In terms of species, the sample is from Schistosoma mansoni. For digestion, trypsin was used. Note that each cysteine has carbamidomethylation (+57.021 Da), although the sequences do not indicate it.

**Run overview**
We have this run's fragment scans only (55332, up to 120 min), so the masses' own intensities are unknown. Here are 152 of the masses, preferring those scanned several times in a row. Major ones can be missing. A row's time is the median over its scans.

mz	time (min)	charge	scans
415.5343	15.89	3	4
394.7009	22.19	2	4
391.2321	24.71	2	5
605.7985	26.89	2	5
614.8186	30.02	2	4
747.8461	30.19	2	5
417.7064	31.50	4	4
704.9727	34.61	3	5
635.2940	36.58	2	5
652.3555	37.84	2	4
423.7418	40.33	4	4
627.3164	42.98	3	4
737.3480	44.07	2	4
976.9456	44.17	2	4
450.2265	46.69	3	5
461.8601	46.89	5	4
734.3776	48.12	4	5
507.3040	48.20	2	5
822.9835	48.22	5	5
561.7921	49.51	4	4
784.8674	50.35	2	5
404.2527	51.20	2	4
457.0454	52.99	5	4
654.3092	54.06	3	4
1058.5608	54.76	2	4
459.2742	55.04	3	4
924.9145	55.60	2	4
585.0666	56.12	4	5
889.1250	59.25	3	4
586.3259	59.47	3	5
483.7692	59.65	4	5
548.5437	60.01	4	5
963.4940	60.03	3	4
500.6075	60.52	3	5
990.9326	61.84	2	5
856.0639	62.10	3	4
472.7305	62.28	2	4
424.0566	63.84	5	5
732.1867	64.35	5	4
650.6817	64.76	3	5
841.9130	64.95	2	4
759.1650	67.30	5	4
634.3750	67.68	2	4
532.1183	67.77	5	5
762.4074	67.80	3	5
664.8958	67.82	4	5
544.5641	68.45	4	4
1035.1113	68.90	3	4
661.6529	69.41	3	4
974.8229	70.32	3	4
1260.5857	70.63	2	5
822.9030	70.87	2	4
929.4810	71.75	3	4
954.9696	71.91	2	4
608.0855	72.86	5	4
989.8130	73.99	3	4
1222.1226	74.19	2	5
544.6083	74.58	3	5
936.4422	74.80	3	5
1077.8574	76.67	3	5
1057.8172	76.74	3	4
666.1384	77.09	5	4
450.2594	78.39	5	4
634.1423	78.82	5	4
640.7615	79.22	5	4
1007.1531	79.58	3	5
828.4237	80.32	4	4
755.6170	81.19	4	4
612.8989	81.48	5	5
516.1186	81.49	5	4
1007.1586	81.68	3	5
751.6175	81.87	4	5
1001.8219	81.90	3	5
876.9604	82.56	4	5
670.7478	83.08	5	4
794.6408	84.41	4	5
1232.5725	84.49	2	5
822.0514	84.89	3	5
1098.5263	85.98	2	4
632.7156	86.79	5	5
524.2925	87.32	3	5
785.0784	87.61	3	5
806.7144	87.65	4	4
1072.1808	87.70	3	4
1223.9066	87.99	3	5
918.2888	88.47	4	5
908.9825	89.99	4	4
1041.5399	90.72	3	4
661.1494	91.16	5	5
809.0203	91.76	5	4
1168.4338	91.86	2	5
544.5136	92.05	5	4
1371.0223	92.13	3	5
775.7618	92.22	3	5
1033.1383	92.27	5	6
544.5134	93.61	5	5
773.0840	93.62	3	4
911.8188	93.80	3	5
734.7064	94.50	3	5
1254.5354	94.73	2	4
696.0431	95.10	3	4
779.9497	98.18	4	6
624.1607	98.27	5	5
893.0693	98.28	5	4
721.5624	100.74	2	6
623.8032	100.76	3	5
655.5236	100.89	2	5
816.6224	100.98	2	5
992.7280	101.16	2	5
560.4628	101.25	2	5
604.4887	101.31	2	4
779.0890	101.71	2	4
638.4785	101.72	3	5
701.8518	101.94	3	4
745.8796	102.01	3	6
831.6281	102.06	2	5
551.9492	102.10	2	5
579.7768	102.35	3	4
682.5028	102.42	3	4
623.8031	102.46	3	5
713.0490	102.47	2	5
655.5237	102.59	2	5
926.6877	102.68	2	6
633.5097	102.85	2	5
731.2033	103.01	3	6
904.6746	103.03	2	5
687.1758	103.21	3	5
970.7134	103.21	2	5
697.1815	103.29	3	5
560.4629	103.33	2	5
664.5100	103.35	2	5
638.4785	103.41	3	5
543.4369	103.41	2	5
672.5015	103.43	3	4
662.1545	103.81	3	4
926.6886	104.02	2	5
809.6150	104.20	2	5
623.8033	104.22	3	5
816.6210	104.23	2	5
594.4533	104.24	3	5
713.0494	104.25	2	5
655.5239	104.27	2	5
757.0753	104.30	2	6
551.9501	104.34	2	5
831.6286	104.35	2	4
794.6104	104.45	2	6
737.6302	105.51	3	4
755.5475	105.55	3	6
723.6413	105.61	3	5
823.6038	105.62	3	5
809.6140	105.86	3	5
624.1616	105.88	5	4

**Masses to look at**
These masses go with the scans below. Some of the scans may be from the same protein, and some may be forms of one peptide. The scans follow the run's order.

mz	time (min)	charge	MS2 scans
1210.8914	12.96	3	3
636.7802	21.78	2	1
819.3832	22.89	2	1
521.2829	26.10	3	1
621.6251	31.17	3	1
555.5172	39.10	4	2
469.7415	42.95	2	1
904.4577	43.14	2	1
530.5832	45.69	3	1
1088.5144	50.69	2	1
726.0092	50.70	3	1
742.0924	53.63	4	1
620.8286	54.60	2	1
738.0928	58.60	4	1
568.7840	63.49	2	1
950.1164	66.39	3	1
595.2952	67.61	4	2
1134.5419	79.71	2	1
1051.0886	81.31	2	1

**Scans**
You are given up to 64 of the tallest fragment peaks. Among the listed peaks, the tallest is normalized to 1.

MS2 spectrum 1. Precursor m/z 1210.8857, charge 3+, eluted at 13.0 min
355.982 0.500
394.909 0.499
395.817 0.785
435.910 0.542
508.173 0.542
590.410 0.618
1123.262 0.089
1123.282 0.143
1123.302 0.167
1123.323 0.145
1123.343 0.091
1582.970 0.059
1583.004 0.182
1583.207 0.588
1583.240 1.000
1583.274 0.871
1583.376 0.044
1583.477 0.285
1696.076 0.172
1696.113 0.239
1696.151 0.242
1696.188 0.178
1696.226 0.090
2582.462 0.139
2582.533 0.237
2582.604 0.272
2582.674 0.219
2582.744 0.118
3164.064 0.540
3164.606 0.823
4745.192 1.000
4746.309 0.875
Peak identities: none
Sequence: no confident match

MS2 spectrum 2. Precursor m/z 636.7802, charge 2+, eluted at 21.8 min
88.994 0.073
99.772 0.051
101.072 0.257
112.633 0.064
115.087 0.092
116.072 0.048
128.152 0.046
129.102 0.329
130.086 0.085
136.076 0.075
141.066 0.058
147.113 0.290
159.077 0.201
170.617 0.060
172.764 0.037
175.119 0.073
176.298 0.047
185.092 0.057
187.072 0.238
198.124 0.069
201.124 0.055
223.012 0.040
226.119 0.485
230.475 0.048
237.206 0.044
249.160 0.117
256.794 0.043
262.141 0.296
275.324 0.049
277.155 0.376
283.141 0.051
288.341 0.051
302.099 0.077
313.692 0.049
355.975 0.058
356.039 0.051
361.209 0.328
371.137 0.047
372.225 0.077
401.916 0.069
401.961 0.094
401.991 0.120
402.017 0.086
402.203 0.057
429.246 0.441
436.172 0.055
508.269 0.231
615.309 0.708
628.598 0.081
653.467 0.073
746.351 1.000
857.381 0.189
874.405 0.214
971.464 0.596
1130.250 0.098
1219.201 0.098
Peak identities: 147.113: y1 | 372.225: y3 | 429.246: y4 | 615.309: y6 | 746.351: y7 | 874.405: y8 | 971.464: y9 | 187.072: b2 | 302.099: b3 | 129.102: y1-18 | 130.086: y1-17 | 857.381: y8-17 | 159.077: a2 | 198.124: int PQ-28 | 226.119: int PQ | 283.141: int GPQ | 101.072: immonium Q
Sequence: ADDPQMGEGPQK, 0.99

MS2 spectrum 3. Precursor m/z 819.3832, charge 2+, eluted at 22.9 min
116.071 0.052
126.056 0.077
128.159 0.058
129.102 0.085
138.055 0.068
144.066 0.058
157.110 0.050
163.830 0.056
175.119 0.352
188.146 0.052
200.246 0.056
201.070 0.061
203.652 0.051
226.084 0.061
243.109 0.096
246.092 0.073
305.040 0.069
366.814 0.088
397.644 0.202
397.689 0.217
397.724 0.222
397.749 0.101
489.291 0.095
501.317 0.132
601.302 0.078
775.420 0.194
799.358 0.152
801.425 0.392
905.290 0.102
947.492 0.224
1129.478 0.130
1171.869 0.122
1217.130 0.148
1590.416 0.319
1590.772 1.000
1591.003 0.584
Peak identities: 175.119: y1 | 489.291: y4 | 947.492: y8 | 246.092: b2 | 157.110: y1-18 | 601.302: y5-17 | 801.425: y7-17
Sequence: MNQTTDESLEASRR, 0.90

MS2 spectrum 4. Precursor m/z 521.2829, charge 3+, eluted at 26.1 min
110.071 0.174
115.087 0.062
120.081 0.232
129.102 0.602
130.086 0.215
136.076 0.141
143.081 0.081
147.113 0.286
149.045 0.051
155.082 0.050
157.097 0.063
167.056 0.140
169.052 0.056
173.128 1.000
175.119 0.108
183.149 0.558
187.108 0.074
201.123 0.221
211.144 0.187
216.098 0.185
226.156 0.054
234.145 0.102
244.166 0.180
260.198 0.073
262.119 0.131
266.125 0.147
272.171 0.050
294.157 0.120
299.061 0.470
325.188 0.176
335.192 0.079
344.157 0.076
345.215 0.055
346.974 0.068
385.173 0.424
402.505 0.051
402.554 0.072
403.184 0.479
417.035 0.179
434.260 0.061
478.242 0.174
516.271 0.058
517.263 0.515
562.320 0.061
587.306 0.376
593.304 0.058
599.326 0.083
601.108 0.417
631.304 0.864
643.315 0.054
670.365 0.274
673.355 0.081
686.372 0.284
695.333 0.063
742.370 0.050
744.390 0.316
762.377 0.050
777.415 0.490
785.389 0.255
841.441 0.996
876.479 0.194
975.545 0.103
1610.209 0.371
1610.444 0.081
Peak identities: 147.113: y1 | 234.145: y2 | 335.192: y3 | 434.260: y4 | 562.320: y5 | 777.415: y7 | 876.479: y8 | 975.545: y9 | 266.125: b2 | 403.184: b3 | 516.271: b4 | 587.306: b5 | 294.157: b5^2 | 686.372: b6 | 129.102: y1-18 | 130.086: y1-17 | 673.355: y6-17 | 385.173: b3-18 | 344.157: int SQQ | 110.071: immonium H
Sequence: HQHIAVVSQQVTSK, 0.90

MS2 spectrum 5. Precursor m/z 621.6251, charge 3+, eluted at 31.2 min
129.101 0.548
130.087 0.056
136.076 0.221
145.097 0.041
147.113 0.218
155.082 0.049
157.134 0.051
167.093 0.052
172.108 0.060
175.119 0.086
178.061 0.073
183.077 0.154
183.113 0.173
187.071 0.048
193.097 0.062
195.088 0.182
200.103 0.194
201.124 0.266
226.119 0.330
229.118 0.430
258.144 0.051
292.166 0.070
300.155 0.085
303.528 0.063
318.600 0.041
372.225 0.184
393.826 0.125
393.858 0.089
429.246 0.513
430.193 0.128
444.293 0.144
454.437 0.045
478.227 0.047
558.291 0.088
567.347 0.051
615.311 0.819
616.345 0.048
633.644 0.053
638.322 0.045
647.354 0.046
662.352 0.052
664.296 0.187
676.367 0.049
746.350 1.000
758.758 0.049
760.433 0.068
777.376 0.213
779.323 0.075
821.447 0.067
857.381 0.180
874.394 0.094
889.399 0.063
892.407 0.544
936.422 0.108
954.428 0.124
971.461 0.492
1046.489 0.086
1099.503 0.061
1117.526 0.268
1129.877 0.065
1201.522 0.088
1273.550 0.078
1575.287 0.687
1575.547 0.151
Relative to scan 2, this peptide measures about 590.31 Da heavier. The peaks in common include scan 2's y1, y3, y4, y6, y7 and y9. Moved by the same mass: that scan's b2 to 777.376 (b7 here), b3 to 892.407 (b8 here).
Peak identities: 147.113: y1 | 372.225: y3 | 429.246: y4 | 558.291: y5 | 615.311: y6 | 746.350: y7 | 971.461: y9 | 1201.522: y11 | 229.118: b2 | 300.155: b3 | 662.352: b6 | 777.376: b7 | 892.407: b8 | 1117.526: b10 | 129.101: y1-18 | 130.087: y1-17 | 258.144: y2-17 | 857.381: y8-17 | 954.428: y9-17 | 1099.503: b10-18 | 201.124: a2 | 155.082: int GP | 187.071: int DA | 226.119: int PQ | 292.166: int YK | 430.193: int KADD | 478.227: int DAYK | 136.076: immonium Y
Sequence: LDAYKADDPQMGEGPQK, 0.99

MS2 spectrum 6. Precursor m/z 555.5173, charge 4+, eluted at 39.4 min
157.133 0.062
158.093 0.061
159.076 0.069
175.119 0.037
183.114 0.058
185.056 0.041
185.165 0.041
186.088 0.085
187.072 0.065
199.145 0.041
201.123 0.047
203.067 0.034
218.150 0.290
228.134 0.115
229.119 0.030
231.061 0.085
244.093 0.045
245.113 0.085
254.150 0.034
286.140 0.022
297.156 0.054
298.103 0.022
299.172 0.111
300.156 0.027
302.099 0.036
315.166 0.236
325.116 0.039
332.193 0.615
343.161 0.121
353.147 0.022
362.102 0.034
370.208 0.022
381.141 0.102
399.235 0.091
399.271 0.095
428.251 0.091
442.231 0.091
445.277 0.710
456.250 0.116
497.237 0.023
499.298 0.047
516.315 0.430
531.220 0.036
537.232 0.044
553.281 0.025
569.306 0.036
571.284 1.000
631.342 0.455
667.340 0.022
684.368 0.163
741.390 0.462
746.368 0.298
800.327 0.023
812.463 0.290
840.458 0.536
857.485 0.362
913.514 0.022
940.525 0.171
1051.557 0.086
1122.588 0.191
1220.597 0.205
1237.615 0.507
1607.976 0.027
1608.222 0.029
Peak identities: none
Sequence: no reliable match

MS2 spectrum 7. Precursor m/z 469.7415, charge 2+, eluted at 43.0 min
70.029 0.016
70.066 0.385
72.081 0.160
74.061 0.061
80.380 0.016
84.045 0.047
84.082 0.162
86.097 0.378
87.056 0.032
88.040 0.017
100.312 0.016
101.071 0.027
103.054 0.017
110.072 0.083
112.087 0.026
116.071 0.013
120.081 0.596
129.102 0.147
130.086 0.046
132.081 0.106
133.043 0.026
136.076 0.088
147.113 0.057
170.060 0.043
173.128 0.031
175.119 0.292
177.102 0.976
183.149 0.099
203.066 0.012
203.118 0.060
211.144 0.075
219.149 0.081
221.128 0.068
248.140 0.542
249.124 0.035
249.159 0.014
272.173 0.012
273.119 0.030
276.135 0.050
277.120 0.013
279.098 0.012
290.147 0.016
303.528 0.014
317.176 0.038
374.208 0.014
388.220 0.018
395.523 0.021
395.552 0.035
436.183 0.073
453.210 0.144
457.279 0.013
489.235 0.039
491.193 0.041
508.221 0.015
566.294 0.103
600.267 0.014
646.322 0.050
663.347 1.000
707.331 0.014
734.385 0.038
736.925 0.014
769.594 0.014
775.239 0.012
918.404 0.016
Peak identities: none
Sequence: not identified

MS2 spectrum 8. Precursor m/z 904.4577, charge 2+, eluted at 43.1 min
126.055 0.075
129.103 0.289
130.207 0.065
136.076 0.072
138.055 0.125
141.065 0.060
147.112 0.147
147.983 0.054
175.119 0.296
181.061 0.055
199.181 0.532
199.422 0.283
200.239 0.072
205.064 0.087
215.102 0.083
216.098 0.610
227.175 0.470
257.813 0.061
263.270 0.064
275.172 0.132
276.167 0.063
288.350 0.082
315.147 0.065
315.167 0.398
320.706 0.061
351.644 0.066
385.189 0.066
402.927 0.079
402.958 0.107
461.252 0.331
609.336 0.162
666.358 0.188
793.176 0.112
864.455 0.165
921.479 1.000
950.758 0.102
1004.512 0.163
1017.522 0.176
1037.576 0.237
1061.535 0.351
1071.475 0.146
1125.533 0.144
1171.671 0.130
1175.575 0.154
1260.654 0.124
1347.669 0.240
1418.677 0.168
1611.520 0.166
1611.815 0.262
Peak identities: 175.119: y1 | 276.167: y2 | 609.336: y5 | 666.358: y6 | 864.455: y8 | 921.479: y9 | 1125.533: y11 | 227.175: b2 | 1004.512: y10-64 | 1061.535: y11-64 | 1175.575: y12-64 | 199.181: a2 | 216.098: int TGG | 136.076: immonium Y
Sequence: IIVDQNGM(+15.99)GPTGGYITR, 0.99

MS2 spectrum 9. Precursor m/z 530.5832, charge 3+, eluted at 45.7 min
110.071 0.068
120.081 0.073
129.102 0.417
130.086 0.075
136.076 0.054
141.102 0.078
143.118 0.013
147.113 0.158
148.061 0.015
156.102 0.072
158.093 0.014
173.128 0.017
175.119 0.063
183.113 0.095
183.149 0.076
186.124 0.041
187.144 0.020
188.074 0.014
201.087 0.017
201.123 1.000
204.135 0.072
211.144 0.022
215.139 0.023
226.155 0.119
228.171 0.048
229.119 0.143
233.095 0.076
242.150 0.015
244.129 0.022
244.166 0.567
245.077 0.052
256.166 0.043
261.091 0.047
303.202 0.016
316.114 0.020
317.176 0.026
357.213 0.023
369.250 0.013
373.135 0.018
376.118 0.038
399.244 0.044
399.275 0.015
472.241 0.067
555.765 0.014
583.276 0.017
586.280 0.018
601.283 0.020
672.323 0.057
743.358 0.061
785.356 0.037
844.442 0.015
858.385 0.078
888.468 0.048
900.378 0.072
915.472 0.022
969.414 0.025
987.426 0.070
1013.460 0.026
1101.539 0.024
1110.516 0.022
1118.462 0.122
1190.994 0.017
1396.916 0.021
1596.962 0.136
Peak identities: 147.113: y1 | 244.166: y2 | 844.442: y7 | 915.472: y8 | 1101.539: y10 | 229.119: b2 | 1118.462: b10 | 129.102: y1-18 | 130.086: y1-17 | 226.155: y2-18 | 201.123: a2 | 201.087: int AE | 233.095: int ME-28 | 244.129: int DK | 245.077: int ED | 261.091: int ME | 316.114: int EDA | 357.213: int DKL | 376.118: int MED | 472.241: int DKLD
Sequence: DLMEDAAEDKLDPK, 0.99

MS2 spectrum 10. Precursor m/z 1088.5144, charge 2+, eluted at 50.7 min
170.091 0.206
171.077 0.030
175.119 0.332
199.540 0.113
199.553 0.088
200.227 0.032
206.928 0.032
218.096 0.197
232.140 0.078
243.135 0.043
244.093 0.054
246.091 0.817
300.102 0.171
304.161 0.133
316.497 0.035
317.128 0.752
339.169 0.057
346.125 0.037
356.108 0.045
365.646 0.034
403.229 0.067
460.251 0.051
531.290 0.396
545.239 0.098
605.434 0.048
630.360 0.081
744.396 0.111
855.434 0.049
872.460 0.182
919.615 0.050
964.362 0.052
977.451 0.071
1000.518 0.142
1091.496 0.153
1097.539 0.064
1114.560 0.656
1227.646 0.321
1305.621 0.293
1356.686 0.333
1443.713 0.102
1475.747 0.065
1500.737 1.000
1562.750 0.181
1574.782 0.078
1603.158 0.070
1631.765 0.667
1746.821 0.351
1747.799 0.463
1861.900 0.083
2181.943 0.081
Peak identities: 175.119: y1 | 304.161: y2 | 403.229: y3 | 531.290: y4 | 630.360: y5 | 744.396: y6 | 872.460: y7 | 1000.518: y8 | 1114.560: y9 | 1227.646: y10 | 1356.686: y11 | 1443.713: y12 | 1500.737: y13 | 1746.821: y15 | 246.091: b2 | 317.128: b3 | 545.239: b5 | 855.434: y7-17 | 1097.539: y9-17 | 300.102: b3-17 | 218.096: a2 | 243.135: int EI
Sequence: NMAIDMGSEINQQNVQVER, 0.99

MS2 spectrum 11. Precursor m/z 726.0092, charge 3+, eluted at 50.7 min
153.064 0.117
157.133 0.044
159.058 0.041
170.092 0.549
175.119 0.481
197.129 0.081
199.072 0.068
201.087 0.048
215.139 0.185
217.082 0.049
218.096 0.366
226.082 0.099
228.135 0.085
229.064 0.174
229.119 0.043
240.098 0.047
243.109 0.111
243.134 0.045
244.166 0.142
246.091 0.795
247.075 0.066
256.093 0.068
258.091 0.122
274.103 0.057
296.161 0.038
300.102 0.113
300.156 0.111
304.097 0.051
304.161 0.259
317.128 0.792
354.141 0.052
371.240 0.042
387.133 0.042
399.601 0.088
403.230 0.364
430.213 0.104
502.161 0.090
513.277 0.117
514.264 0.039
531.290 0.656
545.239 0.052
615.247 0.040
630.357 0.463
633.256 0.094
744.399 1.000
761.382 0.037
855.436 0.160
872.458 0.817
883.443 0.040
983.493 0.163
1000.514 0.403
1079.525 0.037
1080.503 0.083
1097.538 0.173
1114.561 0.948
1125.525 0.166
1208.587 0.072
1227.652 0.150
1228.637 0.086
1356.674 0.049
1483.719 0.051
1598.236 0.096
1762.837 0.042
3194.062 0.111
Same neutral mass as scan 10, at another charge and at about the same time. Shared peaks include scan 10's y3, y4, y5, y6, y7, y8, y9 and y10.
Peak identities: 175.119: y1 | 304.161: y2 | 403.230: y3 | 531.290: y4 | 630.357: y5 | 744.399: y6 | 872.458: y7 | 1000.514: y8 | 1114.561: y9 | 1227.652: y10 | 246.091: b2 | 317.128: b3 | 430.213: b4 | 545.239: b5 | 513.277: y4-18 | 514.264: y4-17 | 855.436: y7-17 | 983.493: y8-17 | 1097.538: y9-17 | 1483.719: y13-17 | 229.064: b2-17 | 300.102: b3-17 | 218.096: a2 | 199.072: int SE-18 | 215.139: int EI-28 | 217.082: int SE | 228.135: int IN | 229.119: int ID | 243.109: int NQ | 243.134: int EI | 247.075: int DM | 256.093: int GSE-18 | 274.103: int GSE | 300.156: int AID | 304.097: int DMG
Sequence: NMAIDMGSEINQQNVQVER, 0.99

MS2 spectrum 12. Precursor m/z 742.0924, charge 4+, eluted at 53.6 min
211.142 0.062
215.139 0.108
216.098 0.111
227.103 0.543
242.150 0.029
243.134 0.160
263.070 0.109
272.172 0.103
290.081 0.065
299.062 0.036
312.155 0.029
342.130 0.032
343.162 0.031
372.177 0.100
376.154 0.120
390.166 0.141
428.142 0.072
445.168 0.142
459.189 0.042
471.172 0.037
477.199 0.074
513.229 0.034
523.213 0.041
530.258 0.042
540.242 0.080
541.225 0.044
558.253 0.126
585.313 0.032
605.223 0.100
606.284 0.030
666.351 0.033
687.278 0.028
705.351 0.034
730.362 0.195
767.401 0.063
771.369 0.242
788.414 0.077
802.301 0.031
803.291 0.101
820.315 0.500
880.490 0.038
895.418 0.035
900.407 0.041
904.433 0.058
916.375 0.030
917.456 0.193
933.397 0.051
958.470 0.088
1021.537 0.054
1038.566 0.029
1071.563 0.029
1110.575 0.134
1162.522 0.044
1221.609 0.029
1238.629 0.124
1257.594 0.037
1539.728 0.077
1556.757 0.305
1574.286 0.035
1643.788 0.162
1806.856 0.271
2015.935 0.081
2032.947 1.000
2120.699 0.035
Peak identities: 272.172: y2 | 788.414: y6 | 1038.566: y8 | 730.362: y11^2 | 1556.757: y12 | 1643.788: y13 | 1806.856: y14 | 2032.947: y16 | 216.098: b2 | 445.168: b4 | 558.253: b5 | 820.315: b7 | 933.397: b8 | 585.313: y5-17 | 1021.537: y8-17 | 1539.728: y12-17 | 895.418: y14-17^2 | 2015.935: y16-17 | 428.142: b4-17 | 540.242: b5-18 | 541.225: b5-17 | 687.278: b6-18 | 802.301: b7-18 | 803.291: b7-17 | 916.375: b8-17 | 530.258: a5 | 227.103: int PE | 263.070: int M(+15.99)D | 343.162: int NDL | 376.154: int DLM(+15.99) | 390.166: int PEY | 477.199: int PEYS
Sequence: TNNDLM(+15.99)DIPEYSPEYEHIWSSRPR, 0.99
Apparently also in the isolation window: SIHHMVCMCLDIPDEEIK (3+, m/z 743.00): 606.284: b5 | 705.351: b6 | 958.470: y8 | 1071.563: y9

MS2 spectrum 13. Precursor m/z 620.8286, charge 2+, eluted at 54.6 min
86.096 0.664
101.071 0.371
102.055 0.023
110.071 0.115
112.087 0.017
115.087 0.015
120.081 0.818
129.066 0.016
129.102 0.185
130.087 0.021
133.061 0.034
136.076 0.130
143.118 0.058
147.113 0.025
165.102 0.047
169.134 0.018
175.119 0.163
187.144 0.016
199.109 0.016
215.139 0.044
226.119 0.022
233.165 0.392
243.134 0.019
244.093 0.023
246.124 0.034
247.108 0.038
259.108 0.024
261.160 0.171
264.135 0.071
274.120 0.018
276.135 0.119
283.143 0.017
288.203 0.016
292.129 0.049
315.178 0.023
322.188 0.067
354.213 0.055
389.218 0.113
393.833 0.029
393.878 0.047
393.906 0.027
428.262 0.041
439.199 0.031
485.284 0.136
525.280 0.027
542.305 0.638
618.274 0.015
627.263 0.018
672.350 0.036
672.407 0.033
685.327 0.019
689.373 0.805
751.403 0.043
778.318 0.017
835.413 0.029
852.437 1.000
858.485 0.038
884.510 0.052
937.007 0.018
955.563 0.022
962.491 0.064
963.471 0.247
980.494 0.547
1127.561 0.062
Peak identities: 175.119: y1 | 428.262: y4 | 485.284: y5 | 542.305: y6 | 689.373: y7 | 852.437: y8 | 980.494: y9 | 1127.561: y10 | 261.160: b2 | 389.218: b3 | 354.213: y3-17 | 525.280: y6-17 | 672.350: y7-17 | 835.413: y8-17 | 963.471: y9-17 | 233.165: a2 | 264.135: int QY-28 | 276.135: int FQ | 292.129: int QY | 439.199: int FQY | 86.096: immonium L/I | 101.071: immonium Q | 112.087: immonium R-17 | 120.081: immonium F | 136.076: immonium Y
Sequence: LFQYFGGGPVR, 0.99

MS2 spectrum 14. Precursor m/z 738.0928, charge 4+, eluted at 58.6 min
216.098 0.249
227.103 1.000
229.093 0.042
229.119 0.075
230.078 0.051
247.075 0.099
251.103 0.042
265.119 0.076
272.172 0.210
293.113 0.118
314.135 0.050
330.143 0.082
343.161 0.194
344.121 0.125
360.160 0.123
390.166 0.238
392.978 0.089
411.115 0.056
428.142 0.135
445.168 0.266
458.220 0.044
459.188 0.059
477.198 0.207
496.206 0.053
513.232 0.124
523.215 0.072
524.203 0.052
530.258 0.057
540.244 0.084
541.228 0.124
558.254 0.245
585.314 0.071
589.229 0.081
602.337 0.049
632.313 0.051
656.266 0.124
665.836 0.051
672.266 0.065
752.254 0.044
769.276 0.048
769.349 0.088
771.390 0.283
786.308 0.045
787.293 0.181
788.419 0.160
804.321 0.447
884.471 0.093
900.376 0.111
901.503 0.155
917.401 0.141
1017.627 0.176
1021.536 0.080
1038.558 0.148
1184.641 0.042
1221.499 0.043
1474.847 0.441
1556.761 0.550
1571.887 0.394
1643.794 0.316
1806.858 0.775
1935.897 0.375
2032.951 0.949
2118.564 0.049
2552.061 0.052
Relative to scan 12, this peptide measures about 16.00 Da lighter. Recurring here: that scan's b5, y2, y6, y8, y12, y13, y14 and y16. Moved by the same mass: that scan's b7 to 804.321, b8 to 917.401.
Peak identities: 272.172: y2 | 602.337: y5 | 788.419: y6 | 901.503: y7 | 1038.558: y8 | 665.836: y10^2 | 1556.761: y12 | 1643.794: y13 | 1806.858: y14 | 1935.897: y15 | 2032.951: y16 | 216.098: b2 | 330.143: b3 | 445.168: b4 | 558.254: b5 | 804.321: b7 | 917.401: b8 | 585.314: y5-17 | 771.390: y6-17 | 884.471: y7-17 | 1021.536: y8-17 | 428.142: b4-17 | 540.244: b5-18 | 541.228: b5-17 | 672.266: b6-17 | 786.308: b7-18 | 787.293: b7-17 | 900.376: b8-17 | 530.258: a5 | 227.103: int PE | 229.093: int NN | 229.119: int DL | 230.078: int ND | 247.075: int MD | 251.103: int YS | 265.119: int EY-28 | 293.113: int EY | 314.135: int SPE | 343.161: int NDL | 344.121: int NND | 360.160: int DLM | 390.166: int PEY | 477.198: int PEYS | 656.266: int PEYEH | 769.349: int PEYEHI
Sequence: TNNDLMDIPEYSPEYEHIWSSRPR, 0.99

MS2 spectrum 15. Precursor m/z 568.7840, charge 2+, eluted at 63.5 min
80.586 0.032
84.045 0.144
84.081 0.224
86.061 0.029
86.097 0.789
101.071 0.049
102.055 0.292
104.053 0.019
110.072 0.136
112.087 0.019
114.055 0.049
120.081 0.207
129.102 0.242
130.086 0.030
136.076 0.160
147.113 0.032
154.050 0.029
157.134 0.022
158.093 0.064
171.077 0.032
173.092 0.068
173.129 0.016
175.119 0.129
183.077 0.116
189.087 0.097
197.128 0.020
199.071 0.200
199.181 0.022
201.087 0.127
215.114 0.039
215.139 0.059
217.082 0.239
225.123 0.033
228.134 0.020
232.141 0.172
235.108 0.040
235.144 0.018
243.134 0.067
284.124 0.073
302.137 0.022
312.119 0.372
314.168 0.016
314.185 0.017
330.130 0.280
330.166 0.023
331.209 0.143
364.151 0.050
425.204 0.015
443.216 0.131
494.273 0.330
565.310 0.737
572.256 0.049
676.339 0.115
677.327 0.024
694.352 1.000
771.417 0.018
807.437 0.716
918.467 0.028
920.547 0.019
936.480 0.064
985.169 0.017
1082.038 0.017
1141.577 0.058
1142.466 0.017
Peak identities: 175.119: y1 | 232.141: y2 | 331.209: y3 | 494.273: y4 | 565.310: y5 | 694.352: y6 | 807.437: y7 | 936.480: y8 | 114.055: b1 | 201.087: b2 | 330.130: b3 | 443.216: b4 | 572.256: b5 | 158.093: y1-17 | 215.114: y2-17 | 314.185: y3-17 | 676.339: y6-18 | 677.327: y6-17 | 918.467: y8-18 | 183.077: b2-18 | 312.119: b3-18 | 425.204: b4-18 | 86.061: a1 | 173.092: a2 | 302.137: a3 | 189.087: int SE-28 | 199.071: int SE-18 | 215.139: int EL-28 | 217.082: int SE | 225.123: int EL-18 | 235.108: int AY | 243.134: int EL | 330.166: int SEL | 364.151: int EAY | 84.045: immonium E-18 | 86.097: immonium L/I | 102.055: immonium E | 112.087: immonium R-17 | 136.076: immonium Y
Sequence: (+42.01)-ASELEAYVGR, 0.99

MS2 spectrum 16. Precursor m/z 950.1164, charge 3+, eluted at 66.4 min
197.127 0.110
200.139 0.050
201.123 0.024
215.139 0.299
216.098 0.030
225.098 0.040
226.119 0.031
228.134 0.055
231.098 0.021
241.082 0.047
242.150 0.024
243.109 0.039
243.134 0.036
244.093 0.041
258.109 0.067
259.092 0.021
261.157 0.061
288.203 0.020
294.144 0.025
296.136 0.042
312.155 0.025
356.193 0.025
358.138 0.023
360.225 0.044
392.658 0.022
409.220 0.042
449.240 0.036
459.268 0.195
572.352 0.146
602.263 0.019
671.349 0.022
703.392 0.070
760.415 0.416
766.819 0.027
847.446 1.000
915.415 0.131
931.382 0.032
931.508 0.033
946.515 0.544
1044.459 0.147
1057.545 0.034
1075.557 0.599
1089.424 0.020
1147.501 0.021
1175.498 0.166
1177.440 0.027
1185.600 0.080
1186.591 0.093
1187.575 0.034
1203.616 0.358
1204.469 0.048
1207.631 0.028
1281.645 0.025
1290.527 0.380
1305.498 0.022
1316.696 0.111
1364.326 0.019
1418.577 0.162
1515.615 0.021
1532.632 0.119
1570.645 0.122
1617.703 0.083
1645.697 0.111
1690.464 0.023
Peak identities: 288.203: y2 | 459.268: y4 | 572.352: y5 | 703.392: y6 | 760.415: y7 | 847.446: y8 | 946.515: y9 | 1075.557: y10 | 1203.616: y11 | 1316.696: y12 | 215.139: b2 | 671.349: b6 | 915.415: b8 | 1044.459: b9 | 1175.498: b10 | 1290.527: b11 | 1418.577: b12 | 1532.632: b13 | 766.819: b13^2 | 1057.545: y10-18 | 1185.600: y11-18 | 1186.591: y11-17 | 197.127: b2-18 | 312.155: b3-17 | 1515.615: b13-17 | 1147.501: a10 | 200.139: int NL-28 | 216.098: int TN | 228.134: int NL | 242.150: int LQ | 243.109: int QN | 244.093: int DQ | 258.109: int QE | 356.193: int QNL | 358.138: int DQN
Sequence: ITNDAREDEMDQNLQEVSGMIGNLR, 0.99

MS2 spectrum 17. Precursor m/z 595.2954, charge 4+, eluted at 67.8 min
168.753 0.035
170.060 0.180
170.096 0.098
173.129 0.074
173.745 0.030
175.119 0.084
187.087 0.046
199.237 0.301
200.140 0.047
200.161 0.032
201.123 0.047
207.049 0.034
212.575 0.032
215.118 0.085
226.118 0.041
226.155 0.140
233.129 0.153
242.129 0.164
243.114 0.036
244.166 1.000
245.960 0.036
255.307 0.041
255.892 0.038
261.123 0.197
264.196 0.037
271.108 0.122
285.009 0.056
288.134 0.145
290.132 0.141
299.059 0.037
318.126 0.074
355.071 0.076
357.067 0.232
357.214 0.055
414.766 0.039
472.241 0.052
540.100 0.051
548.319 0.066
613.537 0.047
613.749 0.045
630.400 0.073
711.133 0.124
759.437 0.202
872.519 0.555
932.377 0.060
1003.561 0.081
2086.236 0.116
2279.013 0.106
Peak identities: 244.166: y2 | 288.134: b2 | 226.155: y2-18 | 357.214: int IKD | 472.241: int DKLD
Sequence: WTPYIKDLMEDAAEDKLDPK, 0.60

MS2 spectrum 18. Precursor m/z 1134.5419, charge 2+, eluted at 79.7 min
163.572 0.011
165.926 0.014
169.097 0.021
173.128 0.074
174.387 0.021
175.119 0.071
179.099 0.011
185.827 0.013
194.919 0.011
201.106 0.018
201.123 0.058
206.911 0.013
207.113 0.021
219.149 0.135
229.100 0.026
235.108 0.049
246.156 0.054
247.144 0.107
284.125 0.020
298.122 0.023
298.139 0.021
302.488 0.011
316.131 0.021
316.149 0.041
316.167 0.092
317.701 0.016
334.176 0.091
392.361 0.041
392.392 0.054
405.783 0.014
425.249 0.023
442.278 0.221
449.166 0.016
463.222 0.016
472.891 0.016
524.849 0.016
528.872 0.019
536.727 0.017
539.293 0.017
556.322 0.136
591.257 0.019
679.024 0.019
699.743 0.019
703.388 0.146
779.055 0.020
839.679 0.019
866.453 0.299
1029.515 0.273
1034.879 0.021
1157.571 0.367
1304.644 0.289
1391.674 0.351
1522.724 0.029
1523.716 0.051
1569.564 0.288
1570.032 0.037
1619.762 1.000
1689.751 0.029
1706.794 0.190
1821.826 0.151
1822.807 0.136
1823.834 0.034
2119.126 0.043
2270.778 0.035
Peak identities: 175.119: y1 | 246.156: y2 | 442.278: y4 | 556.322: y5 | 703.388: y6 | 866.453: y7 | 1029.515: y8 | 1157.571: y9 | 1304.644: y10 | 1391.674: y11 | 1522.724: y12 | 1619.762: y13 | 1706.794: y14 | 1821.826: y15 | 247.144: b2 | 334.176: b3 | 425.249: y4-17 | 539.293: y5-17 | 316.167: b3-18 | 219.149: a2 | 173.128: int SL-28 | 201.106: int PM-28 | 201.123: int SL | 207.113: int FS-28 | 229.100: int PM | 235.108: int FS | 298.122: int SPM-18 | 298.139: int SLD-18 | 316.131: int SPM | 316.149: int SLD | 463.222: int FSLD | 591.257: int PMSFQ | 1523.716: y12 isotope
Sequence: VFSLDSPMSFQYYFNPVAR, 0.99

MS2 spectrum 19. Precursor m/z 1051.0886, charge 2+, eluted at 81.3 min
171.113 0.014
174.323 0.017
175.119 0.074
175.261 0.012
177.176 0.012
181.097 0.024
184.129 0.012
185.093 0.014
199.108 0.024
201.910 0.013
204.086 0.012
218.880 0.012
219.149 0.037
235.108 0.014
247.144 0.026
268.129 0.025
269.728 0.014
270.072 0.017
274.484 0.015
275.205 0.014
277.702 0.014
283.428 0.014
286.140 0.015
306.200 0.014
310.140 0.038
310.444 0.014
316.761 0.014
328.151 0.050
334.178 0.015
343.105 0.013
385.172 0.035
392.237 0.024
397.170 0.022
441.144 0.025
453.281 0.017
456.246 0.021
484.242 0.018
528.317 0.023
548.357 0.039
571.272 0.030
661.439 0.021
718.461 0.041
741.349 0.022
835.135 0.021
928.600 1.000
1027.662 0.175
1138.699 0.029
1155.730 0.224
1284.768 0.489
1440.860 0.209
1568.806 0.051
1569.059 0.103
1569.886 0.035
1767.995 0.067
Peak identities: 175.119: y1 | 548.357: y4 | 661.439: y5 | 718.461: y6 | 928.600: y8 | 1027.662: y9 | 1155.730: y10 | 1284.768: y11 | 1440.860: y13 | 1767.995: y16 | 247.144: b2 | 334.178: b3 | 1138.699: y10-17 | 219.149: a2 | 171.113: int LG | 181.097: int PT-18 | 185.093: int SP | 199.108: int PT | 235.108: int FS | 268.129: int SPT-18 | 286.140: int SPT | 310.140: int PTE-18 | 328.151: int PTE | 385.172: int PTEG | 456.246: int VEQV | 484.242: int PTEGV | 528.317: int PLGLF
Sequence: VFSPTEGVEQVPLGLFIIR, 0.99

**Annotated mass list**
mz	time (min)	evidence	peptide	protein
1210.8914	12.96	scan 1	unknown	-
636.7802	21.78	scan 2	ADDPQMGEGPQK	Putative syntaxin binding protein-1,2,3 (A0A3Q0KLU6)
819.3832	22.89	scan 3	MNQTTDESLEASRR	Synaptosomal-associated protein (G4V9U7)
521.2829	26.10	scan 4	HQHIAVVSQQVTSK	Putative syntaxin binding protein-1,2,3 (A0A3Q0KLU6)
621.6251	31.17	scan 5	LDAYKADDPQMGEGPQK	Putative syntaxin binding protein-1,2,3 (A0A3Q0KLU6)
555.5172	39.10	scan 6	unknown	-
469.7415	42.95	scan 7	unknown	-
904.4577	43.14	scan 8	IIVDQNGM(+15.99)GPTGGYITR	Synaptosomal-associated protein (G4V9U7)
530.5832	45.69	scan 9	DLMEDAAEDKLDPK	Putative syntaxin binding protein-1,2,3 (A0A3Q0KLU6)
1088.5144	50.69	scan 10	NMAIDMGSEINQQNVQVER	Synaptosomal-associated protein (G4V9U7)
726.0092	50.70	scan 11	NMAIDMGSEINQQNVQVER	Synaptosomal-associated protein (G4V9U7)
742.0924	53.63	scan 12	TNNDLM(+15.99)DIPEYSPEYEHIWSSRPR	Uncharacterized protein (G4LUL7)
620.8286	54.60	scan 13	LFQYFGGGPVR	Putative syntaxin binding protein-1,2,3 (A0A3Q0KLU6)
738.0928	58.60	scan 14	TNNDLMDIPEYSPEYEHIWSSRPR	Uncharacterized protein (G4LUL7)
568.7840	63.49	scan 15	(+42.01)-ASELEAYVGR	LSM8
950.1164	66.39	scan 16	ITNDAREDEMDQNLQEVSGMIGNLR	Synaptosomal-associated protein (G4V9U7)
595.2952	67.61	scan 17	WTPYIKDLMEDAAEDKLDPK (uncertain)	Putative syntaxin binding protein-1,2,3 (A0A3Q0KLU6), if the peptide is right
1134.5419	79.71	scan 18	VFSLDSPMSFQYYFNPVAR	Putative syntaxin binding protein-1,2,3 (A0A3Q0KLU6)
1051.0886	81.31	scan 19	VFSPTEGVEQVPLGLFIIR	LSM8

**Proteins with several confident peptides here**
- Scans 2, 4, 5, 9, 13 and 18: 6 peptides of Putative syntaxin binding protein-1,2,3 (A0A3Q0KLU6). These scans cover residues 139-157, 205-221, 289-302 and 490-514 of its 622 residues. Scan 17 may belong here too.
- Scans 3, 8, 10, 11 and 16: 4 peptides of Synaptosomal-associated protein (G4V9U7). These scans cover residues 22-35 and 122-182 of its 206 residues.
- Scans 15 and 19: 2 peptides of U6 snRNA-associated Sm-like protein LSm8 (LSM8, A0A3Q0KTE3). These scans cover residues 2-11 and 45-63 of its 96 residues.